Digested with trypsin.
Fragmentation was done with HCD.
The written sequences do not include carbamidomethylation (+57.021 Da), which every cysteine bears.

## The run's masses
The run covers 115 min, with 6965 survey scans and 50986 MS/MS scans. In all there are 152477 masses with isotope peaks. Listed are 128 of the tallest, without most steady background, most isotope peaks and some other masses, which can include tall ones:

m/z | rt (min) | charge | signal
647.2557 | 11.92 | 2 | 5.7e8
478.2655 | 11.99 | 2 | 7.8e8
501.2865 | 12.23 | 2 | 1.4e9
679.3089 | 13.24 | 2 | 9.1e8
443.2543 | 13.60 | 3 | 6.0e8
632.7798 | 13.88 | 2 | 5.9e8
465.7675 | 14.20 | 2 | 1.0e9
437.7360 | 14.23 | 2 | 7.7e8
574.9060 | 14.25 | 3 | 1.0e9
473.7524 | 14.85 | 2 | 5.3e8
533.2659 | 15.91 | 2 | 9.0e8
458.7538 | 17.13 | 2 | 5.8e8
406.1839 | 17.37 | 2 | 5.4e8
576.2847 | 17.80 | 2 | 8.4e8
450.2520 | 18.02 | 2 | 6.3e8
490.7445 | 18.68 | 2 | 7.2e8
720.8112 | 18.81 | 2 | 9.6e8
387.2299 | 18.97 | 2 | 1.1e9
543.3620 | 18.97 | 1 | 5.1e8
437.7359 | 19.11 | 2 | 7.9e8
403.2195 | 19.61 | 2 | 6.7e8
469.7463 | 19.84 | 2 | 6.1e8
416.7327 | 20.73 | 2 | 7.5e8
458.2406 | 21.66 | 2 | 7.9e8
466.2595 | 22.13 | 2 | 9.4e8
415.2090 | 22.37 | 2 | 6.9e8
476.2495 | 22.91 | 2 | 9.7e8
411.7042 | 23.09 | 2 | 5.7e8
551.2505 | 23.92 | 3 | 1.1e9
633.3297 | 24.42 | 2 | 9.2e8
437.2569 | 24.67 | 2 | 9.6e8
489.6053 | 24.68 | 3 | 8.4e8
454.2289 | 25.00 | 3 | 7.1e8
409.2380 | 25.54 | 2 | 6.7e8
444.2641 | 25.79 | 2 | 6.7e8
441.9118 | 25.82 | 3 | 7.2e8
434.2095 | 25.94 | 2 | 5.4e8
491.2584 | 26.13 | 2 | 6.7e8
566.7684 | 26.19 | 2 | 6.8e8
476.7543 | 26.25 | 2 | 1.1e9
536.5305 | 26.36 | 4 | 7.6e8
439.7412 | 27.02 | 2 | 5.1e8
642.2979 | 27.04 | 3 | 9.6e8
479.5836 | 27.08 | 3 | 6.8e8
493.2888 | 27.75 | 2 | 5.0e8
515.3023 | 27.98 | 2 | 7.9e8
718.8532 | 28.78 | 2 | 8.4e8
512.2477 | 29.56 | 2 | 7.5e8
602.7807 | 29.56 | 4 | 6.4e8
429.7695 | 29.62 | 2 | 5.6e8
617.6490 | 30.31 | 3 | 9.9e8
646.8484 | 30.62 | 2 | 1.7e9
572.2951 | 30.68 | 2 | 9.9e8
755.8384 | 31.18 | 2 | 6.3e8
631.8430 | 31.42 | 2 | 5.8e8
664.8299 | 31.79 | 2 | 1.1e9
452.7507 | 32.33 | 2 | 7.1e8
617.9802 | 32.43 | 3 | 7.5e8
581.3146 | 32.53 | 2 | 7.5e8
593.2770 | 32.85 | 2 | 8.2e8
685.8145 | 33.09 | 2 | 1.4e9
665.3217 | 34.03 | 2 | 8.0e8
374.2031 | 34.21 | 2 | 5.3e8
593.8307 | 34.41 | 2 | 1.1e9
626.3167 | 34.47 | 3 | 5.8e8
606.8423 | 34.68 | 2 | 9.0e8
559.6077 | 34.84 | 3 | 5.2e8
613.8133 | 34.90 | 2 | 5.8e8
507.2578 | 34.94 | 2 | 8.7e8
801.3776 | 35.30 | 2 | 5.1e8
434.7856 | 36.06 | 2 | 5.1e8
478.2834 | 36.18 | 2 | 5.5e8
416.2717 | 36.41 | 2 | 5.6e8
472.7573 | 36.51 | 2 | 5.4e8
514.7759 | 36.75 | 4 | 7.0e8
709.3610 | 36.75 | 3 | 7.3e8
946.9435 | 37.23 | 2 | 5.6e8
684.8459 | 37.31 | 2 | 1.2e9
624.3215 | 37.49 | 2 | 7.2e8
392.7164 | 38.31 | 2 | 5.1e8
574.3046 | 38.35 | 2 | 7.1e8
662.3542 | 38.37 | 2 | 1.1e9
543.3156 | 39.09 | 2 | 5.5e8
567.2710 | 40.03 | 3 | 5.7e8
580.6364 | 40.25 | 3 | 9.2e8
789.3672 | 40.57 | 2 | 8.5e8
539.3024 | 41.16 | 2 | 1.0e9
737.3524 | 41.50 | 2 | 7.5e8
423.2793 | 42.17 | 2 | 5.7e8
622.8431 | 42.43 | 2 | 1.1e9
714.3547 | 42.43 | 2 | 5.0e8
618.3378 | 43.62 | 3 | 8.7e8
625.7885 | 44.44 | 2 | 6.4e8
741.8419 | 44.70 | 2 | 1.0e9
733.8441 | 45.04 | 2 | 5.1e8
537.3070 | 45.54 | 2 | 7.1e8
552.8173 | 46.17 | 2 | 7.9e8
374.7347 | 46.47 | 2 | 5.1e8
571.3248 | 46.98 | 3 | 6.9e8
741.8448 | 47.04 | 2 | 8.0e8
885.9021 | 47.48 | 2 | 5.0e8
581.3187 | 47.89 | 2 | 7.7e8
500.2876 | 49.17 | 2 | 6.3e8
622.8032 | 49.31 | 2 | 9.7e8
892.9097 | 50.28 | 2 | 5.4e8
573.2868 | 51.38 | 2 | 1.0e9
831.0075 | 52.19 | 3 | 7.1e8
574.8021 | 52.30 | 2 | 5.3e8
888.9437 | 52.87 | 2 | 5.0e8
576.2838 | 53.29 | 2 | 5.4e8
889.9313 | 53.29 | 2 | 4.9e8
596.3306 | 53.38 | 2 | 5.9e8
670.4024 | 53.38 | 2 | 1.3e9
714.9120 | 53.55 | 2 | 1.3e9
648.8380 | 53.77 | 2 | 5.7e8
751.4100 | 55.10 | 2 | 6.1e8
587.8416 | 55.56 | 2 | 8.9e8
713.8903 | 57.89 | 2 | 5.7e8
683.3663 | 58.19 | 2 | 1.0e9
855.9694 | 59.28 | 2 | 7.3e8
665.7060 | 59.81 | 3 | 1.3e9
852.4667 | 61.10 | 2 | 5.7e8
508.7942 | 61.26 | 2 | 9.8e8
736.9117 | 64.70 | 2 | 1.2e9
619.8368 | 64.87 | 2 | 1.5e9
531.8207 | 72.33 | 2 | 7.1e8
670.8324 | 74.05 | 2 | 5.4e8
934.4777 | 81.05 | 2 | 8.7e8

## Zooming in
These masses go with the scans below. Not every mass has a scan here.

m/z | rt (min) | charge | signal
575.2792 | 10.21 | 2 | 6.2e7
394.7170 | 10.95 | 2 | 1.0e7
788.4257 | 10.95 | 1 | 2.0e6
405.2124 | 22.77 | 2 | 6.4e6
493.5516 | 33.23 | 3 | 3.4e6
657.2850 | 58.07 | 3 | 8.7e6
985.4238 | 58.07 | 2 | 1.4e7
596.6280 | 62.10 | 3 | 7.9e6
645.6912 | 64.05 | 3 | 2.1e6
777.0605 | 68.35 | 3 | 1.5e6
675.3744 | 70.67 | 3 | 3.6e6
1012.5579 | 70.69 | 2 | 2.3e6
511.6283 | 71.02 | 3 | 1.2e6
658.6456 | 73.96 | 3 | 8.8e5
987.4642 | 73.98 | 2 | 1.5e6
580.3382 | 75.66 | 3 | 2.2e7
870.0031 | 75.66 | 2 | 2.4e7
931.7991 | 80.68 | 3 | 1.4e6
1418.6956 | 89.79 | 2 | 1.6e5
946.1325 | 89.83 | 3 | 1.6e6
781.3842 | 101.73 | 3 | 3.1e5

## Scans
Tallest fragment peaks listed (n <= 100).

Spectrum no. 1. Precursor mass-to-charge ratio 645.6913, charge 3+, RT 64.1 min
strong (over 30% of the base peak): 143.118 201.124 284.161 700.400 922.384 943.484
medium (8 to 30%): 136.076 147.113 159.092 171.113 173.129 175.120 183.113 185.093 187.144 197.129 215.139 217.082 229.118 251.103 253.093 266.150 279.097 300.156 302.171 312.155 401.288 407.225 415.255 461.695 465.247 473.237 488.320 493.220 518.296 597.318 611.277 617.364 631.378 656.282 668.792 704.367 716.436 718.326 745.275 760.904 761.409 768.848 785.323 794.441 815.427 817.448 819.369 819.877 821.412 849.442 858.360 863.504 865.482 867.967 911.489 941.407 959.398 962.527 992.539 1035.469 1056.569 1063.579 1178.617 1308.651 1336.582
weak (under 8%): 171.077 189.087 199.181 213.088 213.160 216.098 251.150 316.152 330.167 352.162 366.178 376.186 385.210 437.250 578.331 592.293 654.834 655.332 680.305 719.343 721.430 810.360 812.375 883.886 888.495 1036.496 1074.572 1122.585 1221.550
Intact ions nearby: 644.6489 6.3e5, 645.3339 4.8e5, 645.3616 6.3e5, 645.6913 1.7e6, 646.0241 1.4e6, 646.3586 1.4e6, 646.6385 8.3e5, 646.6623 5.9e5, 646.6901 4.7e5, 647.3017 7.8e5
Proposed peptide: ISTILVDHLGADPSDLLR
Conf.: almost certain, 99%
Matched peaks:
173.129,a2
175.120,y1
183.113,b2-H2O
201.124,b2
284.161,b3-H2O
302.171,b3
316.152,internal SDL
352.162,internal VDH
366.178,internal DHL
401.288,y3
415.255,b4
465.247,internal LVDH
597.318,y11²⁺
654.834,y12²⁺
655.332,y12²⁺+i
700.400,y6
704.367,y13²⁺
760.904,y14²⁺
761.409,y14²⁺+i
815.427,y7
817.448,y15²⁺
867.967,y16²⁺
911.489,y17²⁺
943.484,y9
1056.569,y10
1308.651,y12

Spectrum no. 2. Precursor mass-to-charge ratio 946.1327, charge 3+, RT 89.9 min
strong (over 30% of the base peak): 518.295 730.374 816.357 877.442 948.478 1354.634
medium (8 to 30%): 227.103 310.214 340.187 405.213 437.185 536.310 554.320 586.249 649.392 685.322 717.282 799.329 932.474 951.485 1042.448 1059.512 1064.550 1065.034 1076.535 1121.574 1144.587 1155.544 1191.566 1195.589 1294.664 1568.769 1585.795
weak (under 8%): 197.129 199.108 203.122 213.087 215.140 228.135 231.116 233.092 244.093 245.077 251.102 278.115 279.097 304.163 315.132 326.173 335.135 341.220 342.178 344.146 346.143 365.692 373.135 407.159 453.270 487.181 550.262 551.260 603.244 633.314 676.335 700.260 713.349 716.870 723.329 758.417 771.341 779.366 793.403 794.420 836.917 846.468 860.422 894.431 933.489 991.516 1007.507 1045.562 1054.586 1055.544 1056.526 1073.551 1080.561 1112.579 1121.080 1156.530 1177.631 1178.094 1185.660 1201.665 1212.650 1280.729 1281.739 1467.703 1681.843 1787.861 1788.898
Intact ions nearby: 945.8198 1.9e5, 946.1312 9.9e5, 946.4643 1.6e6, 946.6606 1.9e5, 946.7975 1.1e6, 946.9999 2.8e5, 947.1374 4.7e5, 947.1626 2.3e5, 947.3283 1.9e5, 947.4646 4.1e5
Proposed peptide: MVDEQNVPEILTLYDQAFPDLTER
Conf.: almost certain, 99%
Matched peaks:
197.129,internal VP
199.108,internal PE-CO
203.122,a2
213.087,internal PD
215.140,internal LT
227.103,internal PE
231.116,b2
244.093,internal DQ
245.077,internal DE
251.102,internal YD-CO
279.097,internal YD
304.163,y2
315.132,internal DQA
326.173,internal VPE
340.187,internal PEI
342.178,internal QNV
344.146,internal VDE
346.143,b3
365.692,y6²⁺
373.135,internal DEQ
405.213,y3
407.159,internal YDQ
453.270,internal PEIL
487.181,internal DEQN
518.295,y4
554.320,internal PEILT
603.244,b5
633.314,y5
700.260,b6-NH3
713.349,y6-NH3
717.282,b6
730.374,y6
799.329,b7-NH3
816.357,b7
860.422,y7-NH3
877.442,y7
948.478,y8
1042.448,b9
1059.512,y9-NH3
1076.535,y9
1155.544,b10
1191.566,y10
1354.634,y11
1467.703,y12
1568.769,y13
1681.843,y14

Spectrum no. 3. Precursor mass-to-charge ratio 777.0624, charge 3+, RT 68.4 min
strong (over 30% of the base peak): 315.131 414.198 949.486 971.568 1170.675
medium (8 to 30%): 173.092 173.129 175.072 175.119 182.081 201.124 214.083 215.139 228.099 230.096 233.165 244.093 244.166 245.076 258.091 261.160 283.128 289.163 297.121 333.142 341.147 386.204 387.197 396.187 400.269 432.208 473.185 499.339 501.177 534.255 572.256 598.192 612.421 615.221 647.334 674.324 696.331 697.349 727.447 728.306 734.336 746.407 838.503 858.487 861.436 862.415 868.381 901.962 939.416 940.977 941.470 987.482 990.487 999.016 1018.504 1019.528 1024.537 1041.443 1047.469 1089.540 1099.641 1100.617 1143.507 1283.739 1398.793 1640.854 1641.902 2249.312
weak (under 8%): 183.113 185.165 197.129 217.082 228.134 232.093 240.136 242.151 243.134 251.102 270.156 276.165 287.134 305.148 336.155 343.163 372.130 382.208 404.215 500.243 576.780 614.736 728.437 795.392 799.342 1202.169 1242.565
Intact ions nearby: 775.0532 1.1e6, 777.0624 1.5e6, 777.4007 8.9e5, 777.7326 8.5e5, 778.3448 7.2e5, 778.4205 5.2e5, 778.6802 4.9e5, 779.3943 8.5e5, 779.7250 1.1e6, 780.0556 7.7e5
Proposed peptide: SSGTVPCNENLAQLMDLVRPK
Conf.: almost certain, 99%
Matched peaks:
173.129,internal TV-CO
175.072,b2
183.113,internal TV-H2O
197.129,internal VP
201.124,internal TV
214.083,b3-H2O
228.134,internal NL
230.096,internal PC-CO
232.093,b3
242.151,internal QL
244.093,internal NE
244.166,y2
258.091,internal PC
305.148,a4
315.131,b4-H2O
333.142,b4
400.269,y3
404.215,a5
414.198,b5-H2O
432.208,b5
499.339,y4
501.177,internal PCNE
612.421,y5
615.221,internal PCNEN
727.447,y6
728.306,internal PCNENL
858.487,y7
940.977,y16-NH3²⁺
941.470,y16-NH3²⁺+i
949.486,y16²⁺
971.568,y8
999.016,y17²⁺
1099.641,y9
1170.675,y10
1283.739,y11
1640.854,y14

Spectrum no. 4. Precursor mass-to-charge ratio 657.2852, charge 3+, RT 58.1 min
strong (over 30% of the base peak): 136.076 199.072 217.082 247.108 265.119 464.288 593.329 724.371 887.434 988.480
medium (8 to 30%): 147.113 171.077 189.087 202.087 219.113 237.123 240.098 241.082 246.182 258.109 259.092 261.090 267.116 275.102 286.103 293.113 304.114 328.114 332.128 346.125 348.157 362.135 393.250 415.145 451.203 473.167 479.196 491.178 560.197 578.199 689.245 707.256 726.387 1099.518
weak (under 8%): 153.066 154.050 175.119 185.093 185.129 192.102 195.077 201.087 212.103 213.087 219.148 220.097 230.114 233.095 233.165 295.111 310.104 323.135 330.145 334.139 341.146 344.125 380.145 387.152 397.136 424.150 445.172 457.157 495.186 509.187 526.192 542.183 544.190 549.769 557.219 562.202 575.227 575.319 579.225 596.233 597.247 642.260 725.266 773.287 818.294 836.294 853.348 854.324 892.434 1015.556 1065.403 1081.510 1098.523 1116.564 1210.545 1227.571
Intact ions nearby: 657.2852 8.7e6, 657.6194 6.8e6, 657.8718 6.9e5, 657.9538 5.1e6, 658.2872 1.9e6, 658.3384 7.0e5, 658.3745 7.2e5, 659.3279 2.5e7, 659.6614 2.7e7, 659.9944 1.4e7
Proposed peptide: EYSESEEQTYMEAFVK
Conf.: almost certain, 99%
Matched peaks:
136.076,Y immonium
147.113,y1
189.087,internal SE-CO
199.072,internal SE-H2O
201.087,internal EA
212.103,internal QT-H2O
217.082,internal SE
219.113,internal AF
230.114,internal QT
233.095,internal ME-CO
240.098,internal EQ-H2O
241.082,internal EE-H2O
246.182,y2
258.109,internal EQ
259.092,internal EE
261.090,internal ME
265.119,a2
267.116,internal YM-CO
275.102,b2-H2O
286.103,internal SES-H2O
293.113,b2
295.111,internal YM
304.114,internal SES
328.114,internal ESE-H2O
330.145,internal EAF-H2O
332.128,internal MEA
346.125,internal ESE
348.157,internal EAF
362.135,b3-H2O
380.145,b3
387.152,internal EEQ
393.250,y3
464.288,y4
479.196,internal MEAF
491.178,b4-H2O
509.187,b4
549.769,y9-H2O²⁺
575.319,y5-H2O
593.329,y5
707.256,b6-H2O
724.371,y6
725.266,b6
836.294,b7-H2O
887.434,y7
988.480,y8
1065.403,b9-H2O
1098.523,y9-H2O
1099.518,y9-NH3
1227.571,y10-H2O

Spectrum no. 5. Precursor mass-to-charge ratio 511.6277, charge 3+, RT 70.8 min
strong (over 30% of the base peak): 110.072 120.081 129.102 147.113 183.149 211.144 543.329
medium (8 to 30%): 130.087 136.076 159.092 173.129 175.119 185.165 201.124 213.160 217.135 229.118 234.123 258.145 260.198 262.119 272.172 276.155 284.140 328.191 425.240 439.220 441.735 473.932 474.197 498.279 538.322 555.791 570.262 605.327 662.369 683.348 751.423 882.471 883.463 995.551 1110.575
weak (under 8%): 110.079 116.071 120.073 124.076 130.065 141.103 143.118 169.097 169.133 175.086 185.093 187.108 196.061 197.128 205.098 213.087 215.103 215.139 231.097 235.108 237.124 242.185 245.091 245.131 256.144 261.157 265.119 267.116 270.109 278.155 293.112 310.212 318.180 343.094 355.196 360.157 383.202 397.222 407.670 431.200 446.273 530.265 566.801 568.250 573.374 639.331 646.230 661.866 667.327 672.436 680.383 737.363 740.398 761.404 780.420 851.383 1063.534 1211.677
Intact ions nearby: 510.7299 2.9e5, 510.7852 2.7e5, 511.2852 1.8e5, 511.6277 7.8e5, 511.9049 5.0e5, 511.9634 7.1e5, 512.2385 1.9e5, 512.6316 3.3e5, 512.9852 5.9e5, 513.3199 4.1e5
Proposed peptide: LPLVDIMAHPWIK
Conf.: almost certain, 99%
Matched peaks:
110.072,H immonium
129.102,y1-H2O
130.087,y1-NH3
147.113,y1
159.092,W immonium
183.149,a2
185.165,internal LV-CO
187.108,internal VD-CO
201.124,internal DI-CO
211.144,b2
213.160,internal LV
215.103,internal VD
217.135,internal IM-CO
229.118,internal DI
242.185,y2-H2O
245.131,internal IM
256.144,internal PW-CO
260.198,y2
272.172,y4²⁺
284.140,internal PW
310.212,internal PLV
360.157,internal DIM
397.222,internal PWI
425.240,internal PLVD
441.735,y7²⁺
446.273,y3
473.932,y12³⁺
498.279,y8²⁺
538.322,b5
543.329,y4
555.791,y9²⁺
605.327,y10²⁺
661.866,y11²⁺
662.369,y11²⁺+i
680.383,y5
751.423,y6
882.471,y7
995.551,y8
1110.575,y9

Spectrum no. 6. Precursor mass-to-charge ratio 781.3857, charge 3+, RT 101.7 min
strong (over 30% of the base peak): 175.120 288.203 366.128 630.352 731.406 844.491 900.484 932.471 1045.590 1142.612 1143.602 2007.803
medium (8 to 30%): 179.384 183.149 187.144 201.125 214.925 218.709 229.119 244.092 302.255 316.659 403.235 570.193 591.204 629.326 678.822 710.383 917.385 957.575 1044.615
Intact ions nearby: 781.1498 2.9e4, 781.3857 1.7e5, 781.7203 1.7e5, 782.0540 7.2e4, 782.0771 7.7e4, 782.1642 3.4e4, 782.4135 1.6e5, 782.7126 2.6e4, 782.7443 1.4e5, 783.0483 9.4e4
Proposed peptide: ENSYDINVMMTSLLTNLVER
Conf.: highly likely, 90%
Matched peaks:
175.120,y1
201.125,internal SL
229.119,internal DI
244.092,b2
366.128,internal SYD
403.235,y3
591.204,b5-H2O
630.352,y5
731.406,y6
844.491,y7
917.385,b8-H2O
957.575,y8
1044.615,y9

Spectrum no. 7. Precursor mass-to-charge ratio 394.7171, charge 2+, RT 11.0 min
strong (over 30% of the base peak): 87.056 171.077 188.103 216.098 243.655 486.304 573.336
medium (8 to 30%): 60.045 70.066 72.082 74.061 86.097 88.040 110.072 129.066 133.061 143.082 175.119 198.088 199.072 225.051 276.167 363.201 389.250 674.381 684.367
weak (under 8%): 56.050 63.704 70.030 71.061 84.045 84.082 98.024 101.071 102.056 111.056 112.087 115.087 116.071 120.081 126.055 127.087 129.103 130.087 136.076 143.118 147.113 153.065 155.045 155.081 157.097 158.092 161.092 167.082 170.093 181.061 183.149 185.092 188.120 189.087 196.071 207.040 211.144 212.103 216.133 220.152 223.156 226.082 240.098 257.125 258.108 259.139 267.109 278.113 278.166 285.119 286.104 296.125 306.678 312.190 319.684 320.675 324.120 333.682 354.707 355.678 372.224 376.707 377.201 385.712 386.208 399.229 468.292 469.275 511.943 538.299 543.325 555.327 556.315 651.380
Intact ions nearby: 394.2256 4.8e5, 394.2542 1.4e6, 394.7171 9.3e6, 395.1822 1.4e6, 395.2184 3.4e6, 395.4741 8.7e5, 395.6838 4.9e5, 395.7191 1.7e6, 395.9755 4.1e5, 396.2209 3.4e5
Proposed peptide: NTSPLTR
Conf.: almost certain, 99%
Matched peaks:
60.045,S immonium
70.066,P immonium
74.061,T immonium
86.097,L/I immonium
87.056,a1
112.087,R-NH3 immonium
157.097,internal SP-CO
158.092,y1-NH3
161.092,internal TS-CO
167.082,internal SP-H2O
171.077,internal TS-H2O
175.119,y1
183.149,internal PL-CO
185.092,internal SP
188.103,a2
189.087,internal TS
198.088,b2-H2O
199.072,b2-NH3
211.144,internal PL
216.098,b2
243.655,y4²⁺
259.139,y2-NH3
276.167,y2
278.166,y5-H2O²⁺
285.119,b3-H2O
286.104,b3-NH3
312.190,internal PLT
372.224,y3-NH3
385.712,parent-H2O²⁺
386.208,parent-NH3²⁺
389.250,y3
468.292,y4-H2O
469.275,y4-NH3
486.304,y4
555.327,y5-H2O
556.315,y5-NH3
573.336,y5
674.381,y6

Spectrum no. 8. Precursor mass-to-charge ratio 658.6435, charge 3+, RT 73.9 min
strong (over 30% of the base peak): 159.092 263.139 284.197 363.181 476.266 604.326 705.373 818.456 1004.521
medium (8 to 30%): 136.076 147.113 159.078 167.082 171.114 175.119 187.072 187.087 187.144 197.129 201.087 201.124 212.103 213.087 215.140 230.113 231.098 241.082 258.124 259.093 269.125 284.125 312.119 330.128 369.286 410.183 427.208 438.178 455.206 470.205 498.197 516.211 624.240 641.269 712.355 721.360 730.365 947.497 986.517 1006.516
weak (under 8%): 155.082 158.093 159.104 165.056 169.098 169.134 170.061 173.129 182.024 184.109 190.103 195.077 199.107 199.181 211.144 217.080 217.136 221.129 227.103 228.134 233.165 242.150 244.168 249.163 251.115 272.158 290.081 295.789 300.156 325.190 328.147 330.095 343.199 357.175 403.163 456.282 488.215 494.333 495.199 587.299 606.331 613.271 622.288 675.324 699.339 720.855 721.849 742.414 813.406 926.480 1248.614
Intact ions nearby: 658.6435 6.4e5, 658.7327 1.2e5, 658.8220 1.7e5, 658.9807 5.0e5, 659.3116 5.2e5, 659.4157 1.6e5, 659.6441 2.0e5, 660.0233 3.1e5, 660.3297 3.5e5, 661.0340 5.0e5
Proposed peptide: EEAWPNGWGELTQLGMR
Conf.: almost certain, 99%
Matched peaks:
158.093,y1-NH3
159.078,internal GE-CO
159.092,W immonium
171.114,internal LG
175.119,y1
184.109,internal PN-CO
187.072,internal GE
187.144,internal LT-CO
197.129,internal LT-H2O
201.087,internal EA
212.103,internal PN
215.140,internal LT
230.113,internal TQ
231.098,a2
241.082,b2-H2O
242.150,internal QL
258.124,internal AW
259.093,b2
269.125,internal PNG
300.156,internal GEL
312.119,b3-H2O
325.190,internal LTQ-H2O
330.128,b3
343.199,internal LTQ
363.181,y3
455.206,internal WPNG
456.282,internal LTQL
476.266,y4
488.215,a4
498.197,b4-H2O
516.211,b4
587.299,y5-NH3
604.326,y5
641.269,internal PNGWGE
705.373,y6
720.855,y13-H2O²⁺
818.456,y7
947.497,y8
986.517,y9-H2O
1004.521,y9

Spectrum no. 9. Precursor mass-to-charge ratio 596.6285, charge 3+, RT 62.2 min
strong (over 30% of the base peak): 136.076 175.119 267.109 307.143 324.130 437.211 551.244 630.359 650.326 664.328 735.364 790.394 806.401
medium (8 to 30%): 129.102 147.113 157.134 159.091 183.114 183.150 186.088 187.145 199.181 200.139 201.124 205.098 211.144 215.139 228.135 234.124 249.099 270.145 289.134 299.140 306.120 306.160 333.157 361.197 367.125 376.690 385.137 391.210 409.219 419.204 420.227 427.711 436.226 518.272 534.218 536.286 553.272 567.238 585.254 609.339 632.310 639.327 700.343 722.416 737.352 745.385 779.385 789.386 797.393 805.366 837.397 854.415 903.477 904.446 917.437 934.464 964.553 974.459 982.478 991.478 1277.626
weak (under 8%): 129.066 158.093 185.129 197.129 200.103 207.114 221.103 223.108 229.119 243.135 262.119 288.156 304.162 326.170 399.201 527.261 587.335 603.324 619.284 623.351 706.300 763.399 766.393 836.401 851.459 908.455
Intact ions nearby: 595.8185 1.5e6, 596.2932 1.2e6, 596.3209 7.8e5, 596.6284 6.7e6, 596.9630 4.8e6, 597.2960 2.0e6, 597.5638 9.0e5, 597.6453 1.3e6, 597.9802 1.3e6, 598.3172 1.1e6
Proposed peptide: EHGIVNFGQAALNMMR
Conf.: almost certain, 99%
Matched peaks:
157.134,internal AL-CO
158.093,y1-NH3
175.119,y1
185.129,internal AL
186.088,internal GQ
200.103,internal QA
200.139,internal LN-CO
205.098,internal FG
228.135,internal LN
234.124,internal NF-CO
249.099,b2-H2O
262.119,internal NF
267.109,b2
289.134,y2-NH3
306.120,b3-H2O
306.160,y2
324.130,b3
333.157,internal FGQ
399.201,b7²⁺
409.219,a4
419.204,b4-H2O
427.711,b8²⁺
437.211,b4
518.272,b5-H2O
527.261,b10²⁺
534.218,y4-NH3
536.286,b5
551.244,y4
632.310,b6-H2O
650.326,b6
664.328,y5
735.364,y6
779.385,b7-H2O
797.393,b7
806.401,y7
836.401,b8-H2O
837.397,b8-NH3
854.415,b8
917.437,y8-NH3
934.464,y8
974.459,y9-NH3
982.478,b9
991.478,y9

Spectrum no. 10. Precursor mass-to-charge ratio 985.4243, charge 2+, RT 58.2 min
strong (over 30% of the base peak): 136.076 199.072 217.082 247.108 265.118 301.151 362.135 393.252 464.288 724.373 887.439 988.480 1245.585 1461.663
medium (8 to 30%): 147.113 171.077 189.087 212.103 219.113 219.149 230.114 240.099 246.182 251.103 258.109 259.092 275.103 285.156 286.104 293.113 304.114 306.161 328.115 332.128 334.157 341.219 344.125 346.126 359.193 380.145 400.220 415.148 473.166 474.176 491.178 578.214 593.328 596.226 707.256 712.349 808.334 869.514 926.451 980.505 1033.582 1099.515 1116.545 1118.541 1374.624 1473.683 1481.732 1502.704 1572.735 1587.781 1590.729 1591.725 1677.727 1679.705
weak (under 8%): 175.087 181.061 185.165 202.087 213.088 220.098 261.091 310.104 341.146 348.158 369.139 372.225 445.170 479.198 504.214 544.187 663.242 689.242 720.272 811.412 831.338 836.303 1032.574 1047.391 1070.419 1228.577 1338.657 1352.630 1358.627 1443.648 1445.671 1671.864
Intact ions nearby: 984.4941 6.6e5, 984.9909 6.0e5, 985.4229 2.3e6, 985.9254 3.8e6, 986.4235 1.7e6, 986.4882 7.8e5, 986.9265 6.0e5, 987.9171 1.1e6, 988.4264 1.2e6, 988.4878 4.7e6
The same neutral mass as scan 4, at another charge and at about the same time. Shared peaks include scan 4's y1, y2, y3, y4, y5, y6, y7 and y8.
Proposed peptide: EYSESEEQTYMEAFVK
Conf.: almost certain, 99%
Matched peaks:
136.076,Y immonium
147.113,y1
189.087,internal SE-CO
199.072,internal SE-H2O
212.103,internal QT-H2O
217.082,internal SE
219.113,internal AF
230.114,internal QT
240.099,internal EQ-H2O
246.182,y2
251.103,internal YS
258.109,internal EQ
259.092,internal EE
261.091,internal ME
265.118,a2
275.103,b2-H2O
286.104,internal SES-H2O
293.113,b2
304.114,internal SES
328.115,internal ESE-H2O
332.128,internal MEA
346.126,internal ESE
348.158,internal EAF
362.135,b3-H2O
380.145,b3
393.252,y3
464.288,y4
479.198,internal MEAF
491.178,b4-H2O
578.214,b5-H2O
593.328,y5
596.226,b5
707.256,b6-H2O
724.373,y6
836.303,b7-H2O
887.439,y7
988.480,y8
1099.515,y9-NH3
1116.545,y9
1228.577,y10-NH3
1245.585,y10
1374.624,y11
1443.648,y12-H2O
1461.663,y12
1590.729,y13
1591.725,y13+i
1677.727,y14

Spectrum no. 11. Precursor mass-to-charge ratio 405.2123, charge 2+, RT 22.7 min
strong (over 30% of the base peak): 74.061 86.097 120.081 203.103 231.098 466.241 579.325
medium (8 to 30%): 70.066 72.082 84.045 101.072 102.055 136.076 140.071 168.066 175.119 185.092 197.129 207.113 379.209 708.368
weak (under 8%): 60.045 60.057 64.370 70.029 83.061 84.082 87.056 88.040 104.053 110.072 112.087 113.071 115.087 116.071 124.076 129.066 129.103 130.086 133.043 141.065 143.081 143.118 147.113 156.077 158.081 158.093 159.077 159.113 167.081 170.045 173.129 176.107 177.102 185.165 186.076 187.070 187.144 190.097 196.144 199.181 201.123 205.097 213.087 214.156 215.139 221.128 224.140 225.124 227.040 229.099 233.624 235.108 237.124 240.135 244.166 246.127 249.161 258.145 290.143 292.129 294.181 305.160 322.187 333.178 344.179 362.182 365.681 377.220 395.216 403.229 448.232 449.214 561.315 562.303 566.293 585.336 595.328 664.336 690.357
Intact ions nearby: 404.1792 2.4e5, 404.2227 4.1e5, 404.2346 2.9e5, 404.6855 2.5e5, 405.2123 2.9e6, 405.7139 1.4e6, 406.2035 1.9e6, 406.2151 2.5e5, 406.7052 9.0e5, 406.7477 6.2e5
Proposed peptide: TELSGFR
Conf.: almost certain, 99%
Matched peaks:
60.045,S immonium
74.061,a1
84.045,E-H2O immonium
86.097,L/I immonium
102.055,E immonium
112.087,R-NH3 immonium
120.081,F immonium
158.093,y1-NH3
173.129,internal LS-CO
175.119,y1
177.102,internal GF-CO
201.123,internal LS
203.103,a2
205.097,internal GF
213.087,b2-H2O
231.098,b2
233.624,y4²⁺
240.135,internal LSG-H2O
258.145,internal LSG
292.129,internal SGF
305.160,y2-NH3
322.187,y2
344.179,b3
362.182,y3-NH3
379.209,y3
448.232,y4-H2O
449.214,y4-NH3
466.241,y4
561.315,y5-H2O
562.303,y5-NH3
579.325,y5
690.357,y6-H2O
708.368,y6

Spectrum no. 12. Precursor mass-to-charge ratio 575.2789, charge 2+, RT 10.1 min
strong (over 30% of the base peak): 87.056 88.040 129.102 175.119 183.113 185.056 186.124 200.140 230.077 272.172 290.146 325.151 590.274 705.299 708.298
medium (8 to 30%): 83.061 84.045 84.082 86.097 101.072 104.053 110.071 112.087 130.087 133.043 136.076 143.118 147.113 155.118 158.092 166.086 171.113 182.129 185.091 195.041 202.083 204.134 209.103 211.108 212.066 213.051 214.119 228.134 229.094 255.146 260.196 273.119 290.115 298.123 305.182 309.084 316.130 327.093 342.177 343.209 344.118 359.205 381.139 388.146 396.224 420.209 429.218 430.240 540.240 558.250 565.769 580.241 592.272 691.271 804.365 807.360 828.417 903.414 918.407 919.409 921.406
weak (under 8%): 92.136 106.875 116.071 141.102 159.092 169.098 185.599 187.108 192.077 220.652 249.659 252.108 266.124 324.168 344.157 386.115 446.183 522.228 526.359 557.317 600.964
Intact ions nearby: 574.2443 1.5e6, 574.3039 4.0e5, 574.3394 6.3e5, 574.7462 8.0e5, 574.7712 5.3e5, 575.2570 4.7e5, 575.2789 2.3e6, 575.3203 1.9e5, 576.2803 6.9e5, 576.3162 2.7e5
Proposed peptide: QVNVQCDTGK with an M+1 precursor
Conf.: highly likely, 90%
Matched peaks:
84.045,Q-NH3 immonium
84.082,K-NH3 immonium
87.056,N immonium
88.040,D immonium
101.072,a1
129.102,y1-H2O
130.087,y1-NH3
133.043,C(cam) immonium
147.113,y1
186.124,y2-H2O
187.108,y2-NH3
200.140,a2
204.134,y2
211.108,b2-NH3
228.134,b2
305.182,y3
324.168,b3-H2O
325.151,b3-NH3
342.177,b3
420.209,y4
565.769,parent-H2O²⁺
580.241,y5
691.271,y6-NH3
708.298,y6
807.360,y7
921.406,y8

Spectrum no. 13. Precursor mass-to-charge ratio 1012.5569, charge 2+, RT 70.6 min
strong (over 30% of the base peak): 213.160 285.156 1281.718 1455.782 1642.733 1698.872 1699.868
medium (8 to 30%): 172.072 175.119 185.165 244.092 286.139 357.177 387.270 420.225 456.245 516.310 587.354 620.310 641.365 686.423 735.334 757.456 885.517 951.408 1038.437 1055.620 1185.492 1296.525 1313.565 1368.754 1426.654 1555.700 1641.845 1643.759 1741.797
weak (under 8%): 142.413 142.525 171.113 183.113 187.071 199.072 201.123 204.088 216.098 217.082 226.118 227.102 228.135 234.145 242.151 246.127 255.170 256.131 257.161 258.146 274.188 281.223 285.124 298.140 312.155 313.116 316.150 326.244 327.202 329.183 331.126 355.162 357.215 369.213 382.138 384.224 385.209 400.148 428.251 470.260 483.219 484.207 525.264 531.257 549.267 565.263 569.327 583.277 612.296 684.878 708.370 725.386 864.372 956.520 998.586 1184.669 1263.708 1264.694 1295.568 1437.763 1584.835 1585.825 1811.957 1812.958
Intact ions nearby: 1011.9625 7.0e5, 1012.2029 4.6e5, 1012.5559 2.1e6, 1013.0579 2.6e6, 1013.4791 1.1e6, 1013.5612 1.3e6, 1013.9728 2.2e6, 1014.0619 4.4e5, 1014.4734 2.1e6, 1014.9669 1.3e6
Proposed peptide: VLIGGESSPEGLQAVAELVR
Conf.: almost certain, 99%
Matched peaks:
171.113,internal IG
175.119,y1
185.165,a2
187.071,internal GE
199.072,internal ES-H2O
213.160,b2
217.082,internal ES
227.102,internal PE
228.135,internal IGG
242.151,internal LQ
244.092,internal GGE
257.161,y2-NH3
274.188,y2
326.244,b3
331.126,internal GGES
357.177,internal IGGE
387.270,y3
516.310,y4
525.264,internal PEGLQ
569.327,b6
587.354,y5
641.365,y12²⁺
684.878,y13²⁺
686.423,y6
725.386,b8-H2O
757.456,y7
885.517,y8
1055.620,y10
1184.669,y11
1263.708,y12-H2O
1264.694,y12-NH3
1281.718,y12
1368.754,y13
1437.763,b15
1455.782,y14
1584.835,y15
1641.845,y16
1698.872,y17
1699.868,y17+i
1811.957,y18
1812.958,y18+i

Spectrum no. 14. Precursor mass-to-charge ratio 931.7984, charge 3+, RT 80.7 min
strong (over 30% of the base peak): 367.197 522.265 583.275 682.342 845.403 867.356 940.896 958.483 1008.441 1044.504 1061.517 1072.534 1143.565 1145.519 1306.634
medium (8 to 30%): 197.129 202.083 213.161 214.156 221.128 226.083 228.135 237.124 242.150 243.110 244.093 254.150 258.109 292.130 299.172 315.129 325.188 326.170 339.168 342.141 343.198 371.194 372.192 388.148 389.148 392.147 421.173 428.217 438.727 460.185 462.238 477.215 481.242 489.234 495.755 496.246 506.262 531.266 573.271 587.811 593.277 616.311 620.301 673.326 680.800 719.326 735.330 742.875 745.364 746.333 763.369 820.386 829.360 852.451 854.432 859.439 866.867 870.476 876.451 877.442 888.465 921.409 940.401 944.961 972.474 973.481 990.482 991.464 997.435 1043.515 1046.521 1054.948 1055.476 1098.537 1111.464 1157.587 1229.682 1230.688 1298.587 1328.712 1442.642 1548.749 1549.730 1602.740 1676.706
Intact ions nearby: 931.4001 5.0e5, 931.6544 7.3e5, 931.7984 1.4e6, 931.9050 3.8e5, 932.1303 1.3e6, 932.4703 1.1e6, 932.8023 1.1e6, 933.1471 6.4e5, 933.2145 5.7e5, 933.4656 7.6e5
Proposed peptide: QLTYQELNALANQYANLYVSEGYK
Conf.: almost certain, 99%
Matched peaks:
214.156,a2
228.135,internal LN
242.150,b2
243.110,internal NQ
258.109,internal QE
292.130,internal YQ
299.172,internal LNA
325.188,b3-H2O
326.170,b3-NH3
343.198,b3
367.197,y3
371.194,internal QEL
421.173,internal YQE
428.217,internal ELNA
462.238,internal YANL
489.234,b4-NH3
496.246,y4
506.262,b4
583.275,y5
616.311,b5-H2O
682.342,y6
745.364,b6-H2O
746.333,b6-NH3
763.369,b6
845.403,y7
876.451,b7
958.483,y8
972.474,b8-H2O
973.481,b8-NH3
990.482,b8
1043.515,b9-H2O
1044.504,b9-NH3
1061.517,b9
1072.534,y9
1143.565,y10
1157.587,b10-NH3
1306.634,y11
1548.749,y13
1602.740,y14-NH3

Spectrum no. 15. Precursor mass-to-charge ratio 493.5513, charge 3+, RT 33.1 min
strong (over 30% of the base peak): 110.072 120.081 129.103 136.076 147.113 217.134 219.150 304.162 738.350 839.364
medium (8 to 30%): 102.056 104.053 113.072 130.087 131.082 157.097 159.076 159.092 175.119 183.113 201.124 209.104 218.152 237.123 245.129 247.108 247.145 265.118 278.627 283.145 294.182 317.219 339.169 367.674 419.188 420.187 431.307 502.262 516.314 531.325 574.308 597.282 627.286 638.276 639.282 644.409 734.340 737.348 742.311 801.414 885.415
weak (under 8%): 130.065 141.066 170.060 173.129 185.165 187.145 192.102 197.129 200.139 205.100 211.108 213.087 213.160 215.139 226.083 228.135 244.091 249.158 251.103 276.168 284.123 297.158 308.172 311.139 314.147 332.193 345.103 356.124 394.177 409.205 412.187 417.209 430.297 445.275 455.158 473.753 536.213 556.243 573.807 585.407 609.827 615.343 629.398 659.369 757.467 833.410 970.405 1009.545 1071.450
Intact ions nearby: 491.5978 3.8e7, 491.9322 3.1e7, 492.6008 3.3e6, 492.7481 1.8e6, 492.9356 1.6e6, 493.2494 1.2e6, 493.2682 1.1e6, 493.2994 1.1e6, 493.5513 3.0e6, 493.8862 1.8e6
Proposed peptide: PFYTMPDAHDER
Conf.: almost certain, 99%
Matched peaks:
102.056,E immonium
104.053,M immonium
110.072,H immonium
120.081,F immonium
136.076,Y immonium
175.119,y1
217.134,a2
245.129,b2
278.627,y4²⁺
284.123,internal PDA
304.162,y2
314.147,y5²⁺
394.177,internal FYT-H2O
412.187,internal FYT
419.188,y3
420.187,y7²⁺
536.213,internal PDAHD
556.243,y4
627.286,y5
742.311,y6
839.364,y7
970.405,y8
1071.450,y9

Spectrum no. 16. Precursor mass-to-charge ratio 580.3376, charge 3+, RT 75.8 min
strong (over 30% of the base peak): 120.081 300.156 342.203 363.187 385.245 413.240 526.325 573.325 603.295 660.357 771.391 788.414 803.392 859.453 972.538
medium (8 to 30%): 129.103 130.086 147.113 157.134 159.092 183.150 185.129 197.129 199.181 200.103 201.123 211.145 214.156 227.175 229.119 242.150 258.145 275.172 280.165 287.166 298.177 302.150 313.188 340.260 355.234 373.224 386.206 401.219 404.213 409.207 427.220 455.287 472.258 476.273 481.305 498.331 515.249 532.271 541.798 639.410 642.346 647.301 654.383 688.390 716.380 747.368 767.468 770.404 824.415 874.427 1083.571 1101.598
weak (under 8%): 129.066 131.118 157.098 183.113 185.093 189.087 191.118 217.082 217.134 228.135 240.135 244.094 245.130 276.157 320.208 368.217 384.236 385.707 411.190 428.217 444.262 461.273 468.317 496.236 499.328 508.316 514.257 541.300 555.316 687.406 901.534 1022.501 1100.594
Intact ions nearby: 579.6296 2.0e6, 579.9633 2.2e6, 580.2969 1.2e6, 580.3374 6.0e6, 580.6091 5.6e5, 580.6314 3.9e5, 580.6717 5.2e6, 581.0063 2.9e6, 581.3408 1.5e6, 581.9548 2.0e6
Proposed peptide: IADLLIQLAQSPLSEK
Conf.: almost certain, 99%
Matched peaks:
129.103,y1-H2O
130.086,y1-NH3
147.113,y1
157.098,internal SP-CO
157.134,a2
183.113,internal LS-H2O
183.150,internal PL-CO
185.093,internal SP
185.129,b2
189.087,internal SE-CO
199.181,internal LL-CO
200.103,internal AQ
201.123,internal LS
211.145,internal PL
214.156,internal IQ-CO
217.082,internal SE
227.175,internal LL
229.119,internal DL
242.150,internal IQ
258.145,y2-H2O
276.157,y2
280.165,internal SPL-H2O
287.166,y5²⁺
298.177,internal SPL
300.156,b3
313.188,internal QLA
340.260,internal LLI
342.203,internal DLL
355.234,internal LIQ
363.187,y3
385.245,a4
385.707,y7-H2O²⁺
413.240,b4
427.220,internal PLSE
455.287,internal DLLI
468.317,internal LLIQ
476.273,y4
498.331,a5
508.316,b5-H2O
526.325,b5
541.798,y10-H2O²⁺
555.316,y5-H2O
573.325,y5
639.410,b6
642.346,y6-H2O
660.357,y6
767.468,b7
770.404,y7-H2O
771.391,y7-NH3
788.414,y7
859.453,y8
972.538,y9
1083.571,y10-NH3
1100.594,y10
1101.598,y10+i

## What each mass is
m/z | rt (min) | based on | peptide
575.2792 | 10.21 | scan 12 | QVNVQCDTGK with an M+1 precursor
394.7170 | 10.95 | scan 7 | NTSPLTR
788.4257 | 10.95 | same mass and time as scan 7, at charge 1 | NTSPLTR
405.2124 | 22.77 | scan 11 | TELSGFR
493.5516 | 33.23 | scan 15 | PFYTMPDAHDER
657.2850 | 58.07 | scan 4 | EYSESEEQTYMEAFVK
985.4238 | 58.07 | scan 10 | EYSESEEQTYMEAFVK
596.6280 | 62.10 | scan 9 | EHGIVNFGQAALNMMR
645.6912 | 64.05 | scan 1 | ISTILVDHLGADPSDLLR
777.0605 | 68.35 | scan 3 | SSGTVPCNENLAQLMDLVRPK
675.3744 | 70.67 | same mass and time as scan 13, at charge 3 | VLIGGESSPEGLQAVAELVR
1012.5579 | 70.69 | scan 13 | VLIGGESSPEGLQAVAELVR
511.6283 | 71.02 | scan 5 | LPLVDIMAHPWIK
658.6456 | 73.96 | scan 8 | EEAWPNGWGELTQLGMR
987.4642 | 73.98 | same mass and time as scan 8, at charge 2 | EEAWPNGWGELTQLGMR
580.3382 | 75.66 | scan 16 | IADLLIQLAQSPLSEK
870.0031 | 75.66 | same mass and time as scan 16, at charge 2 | IADLLIQLAQSPLSEK
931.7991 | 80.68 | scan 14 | QLTYQELNALANQYANLYVSEGYK
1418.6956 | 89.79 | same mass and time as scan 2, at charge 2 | MVDEQNVPEILTLYDQAFPDLTER
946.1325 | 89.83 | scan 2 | MVDEQNVPEILTLYDQAFPDLTER
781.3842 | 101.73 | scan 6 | ENSYDINVMMTSLLTNLVER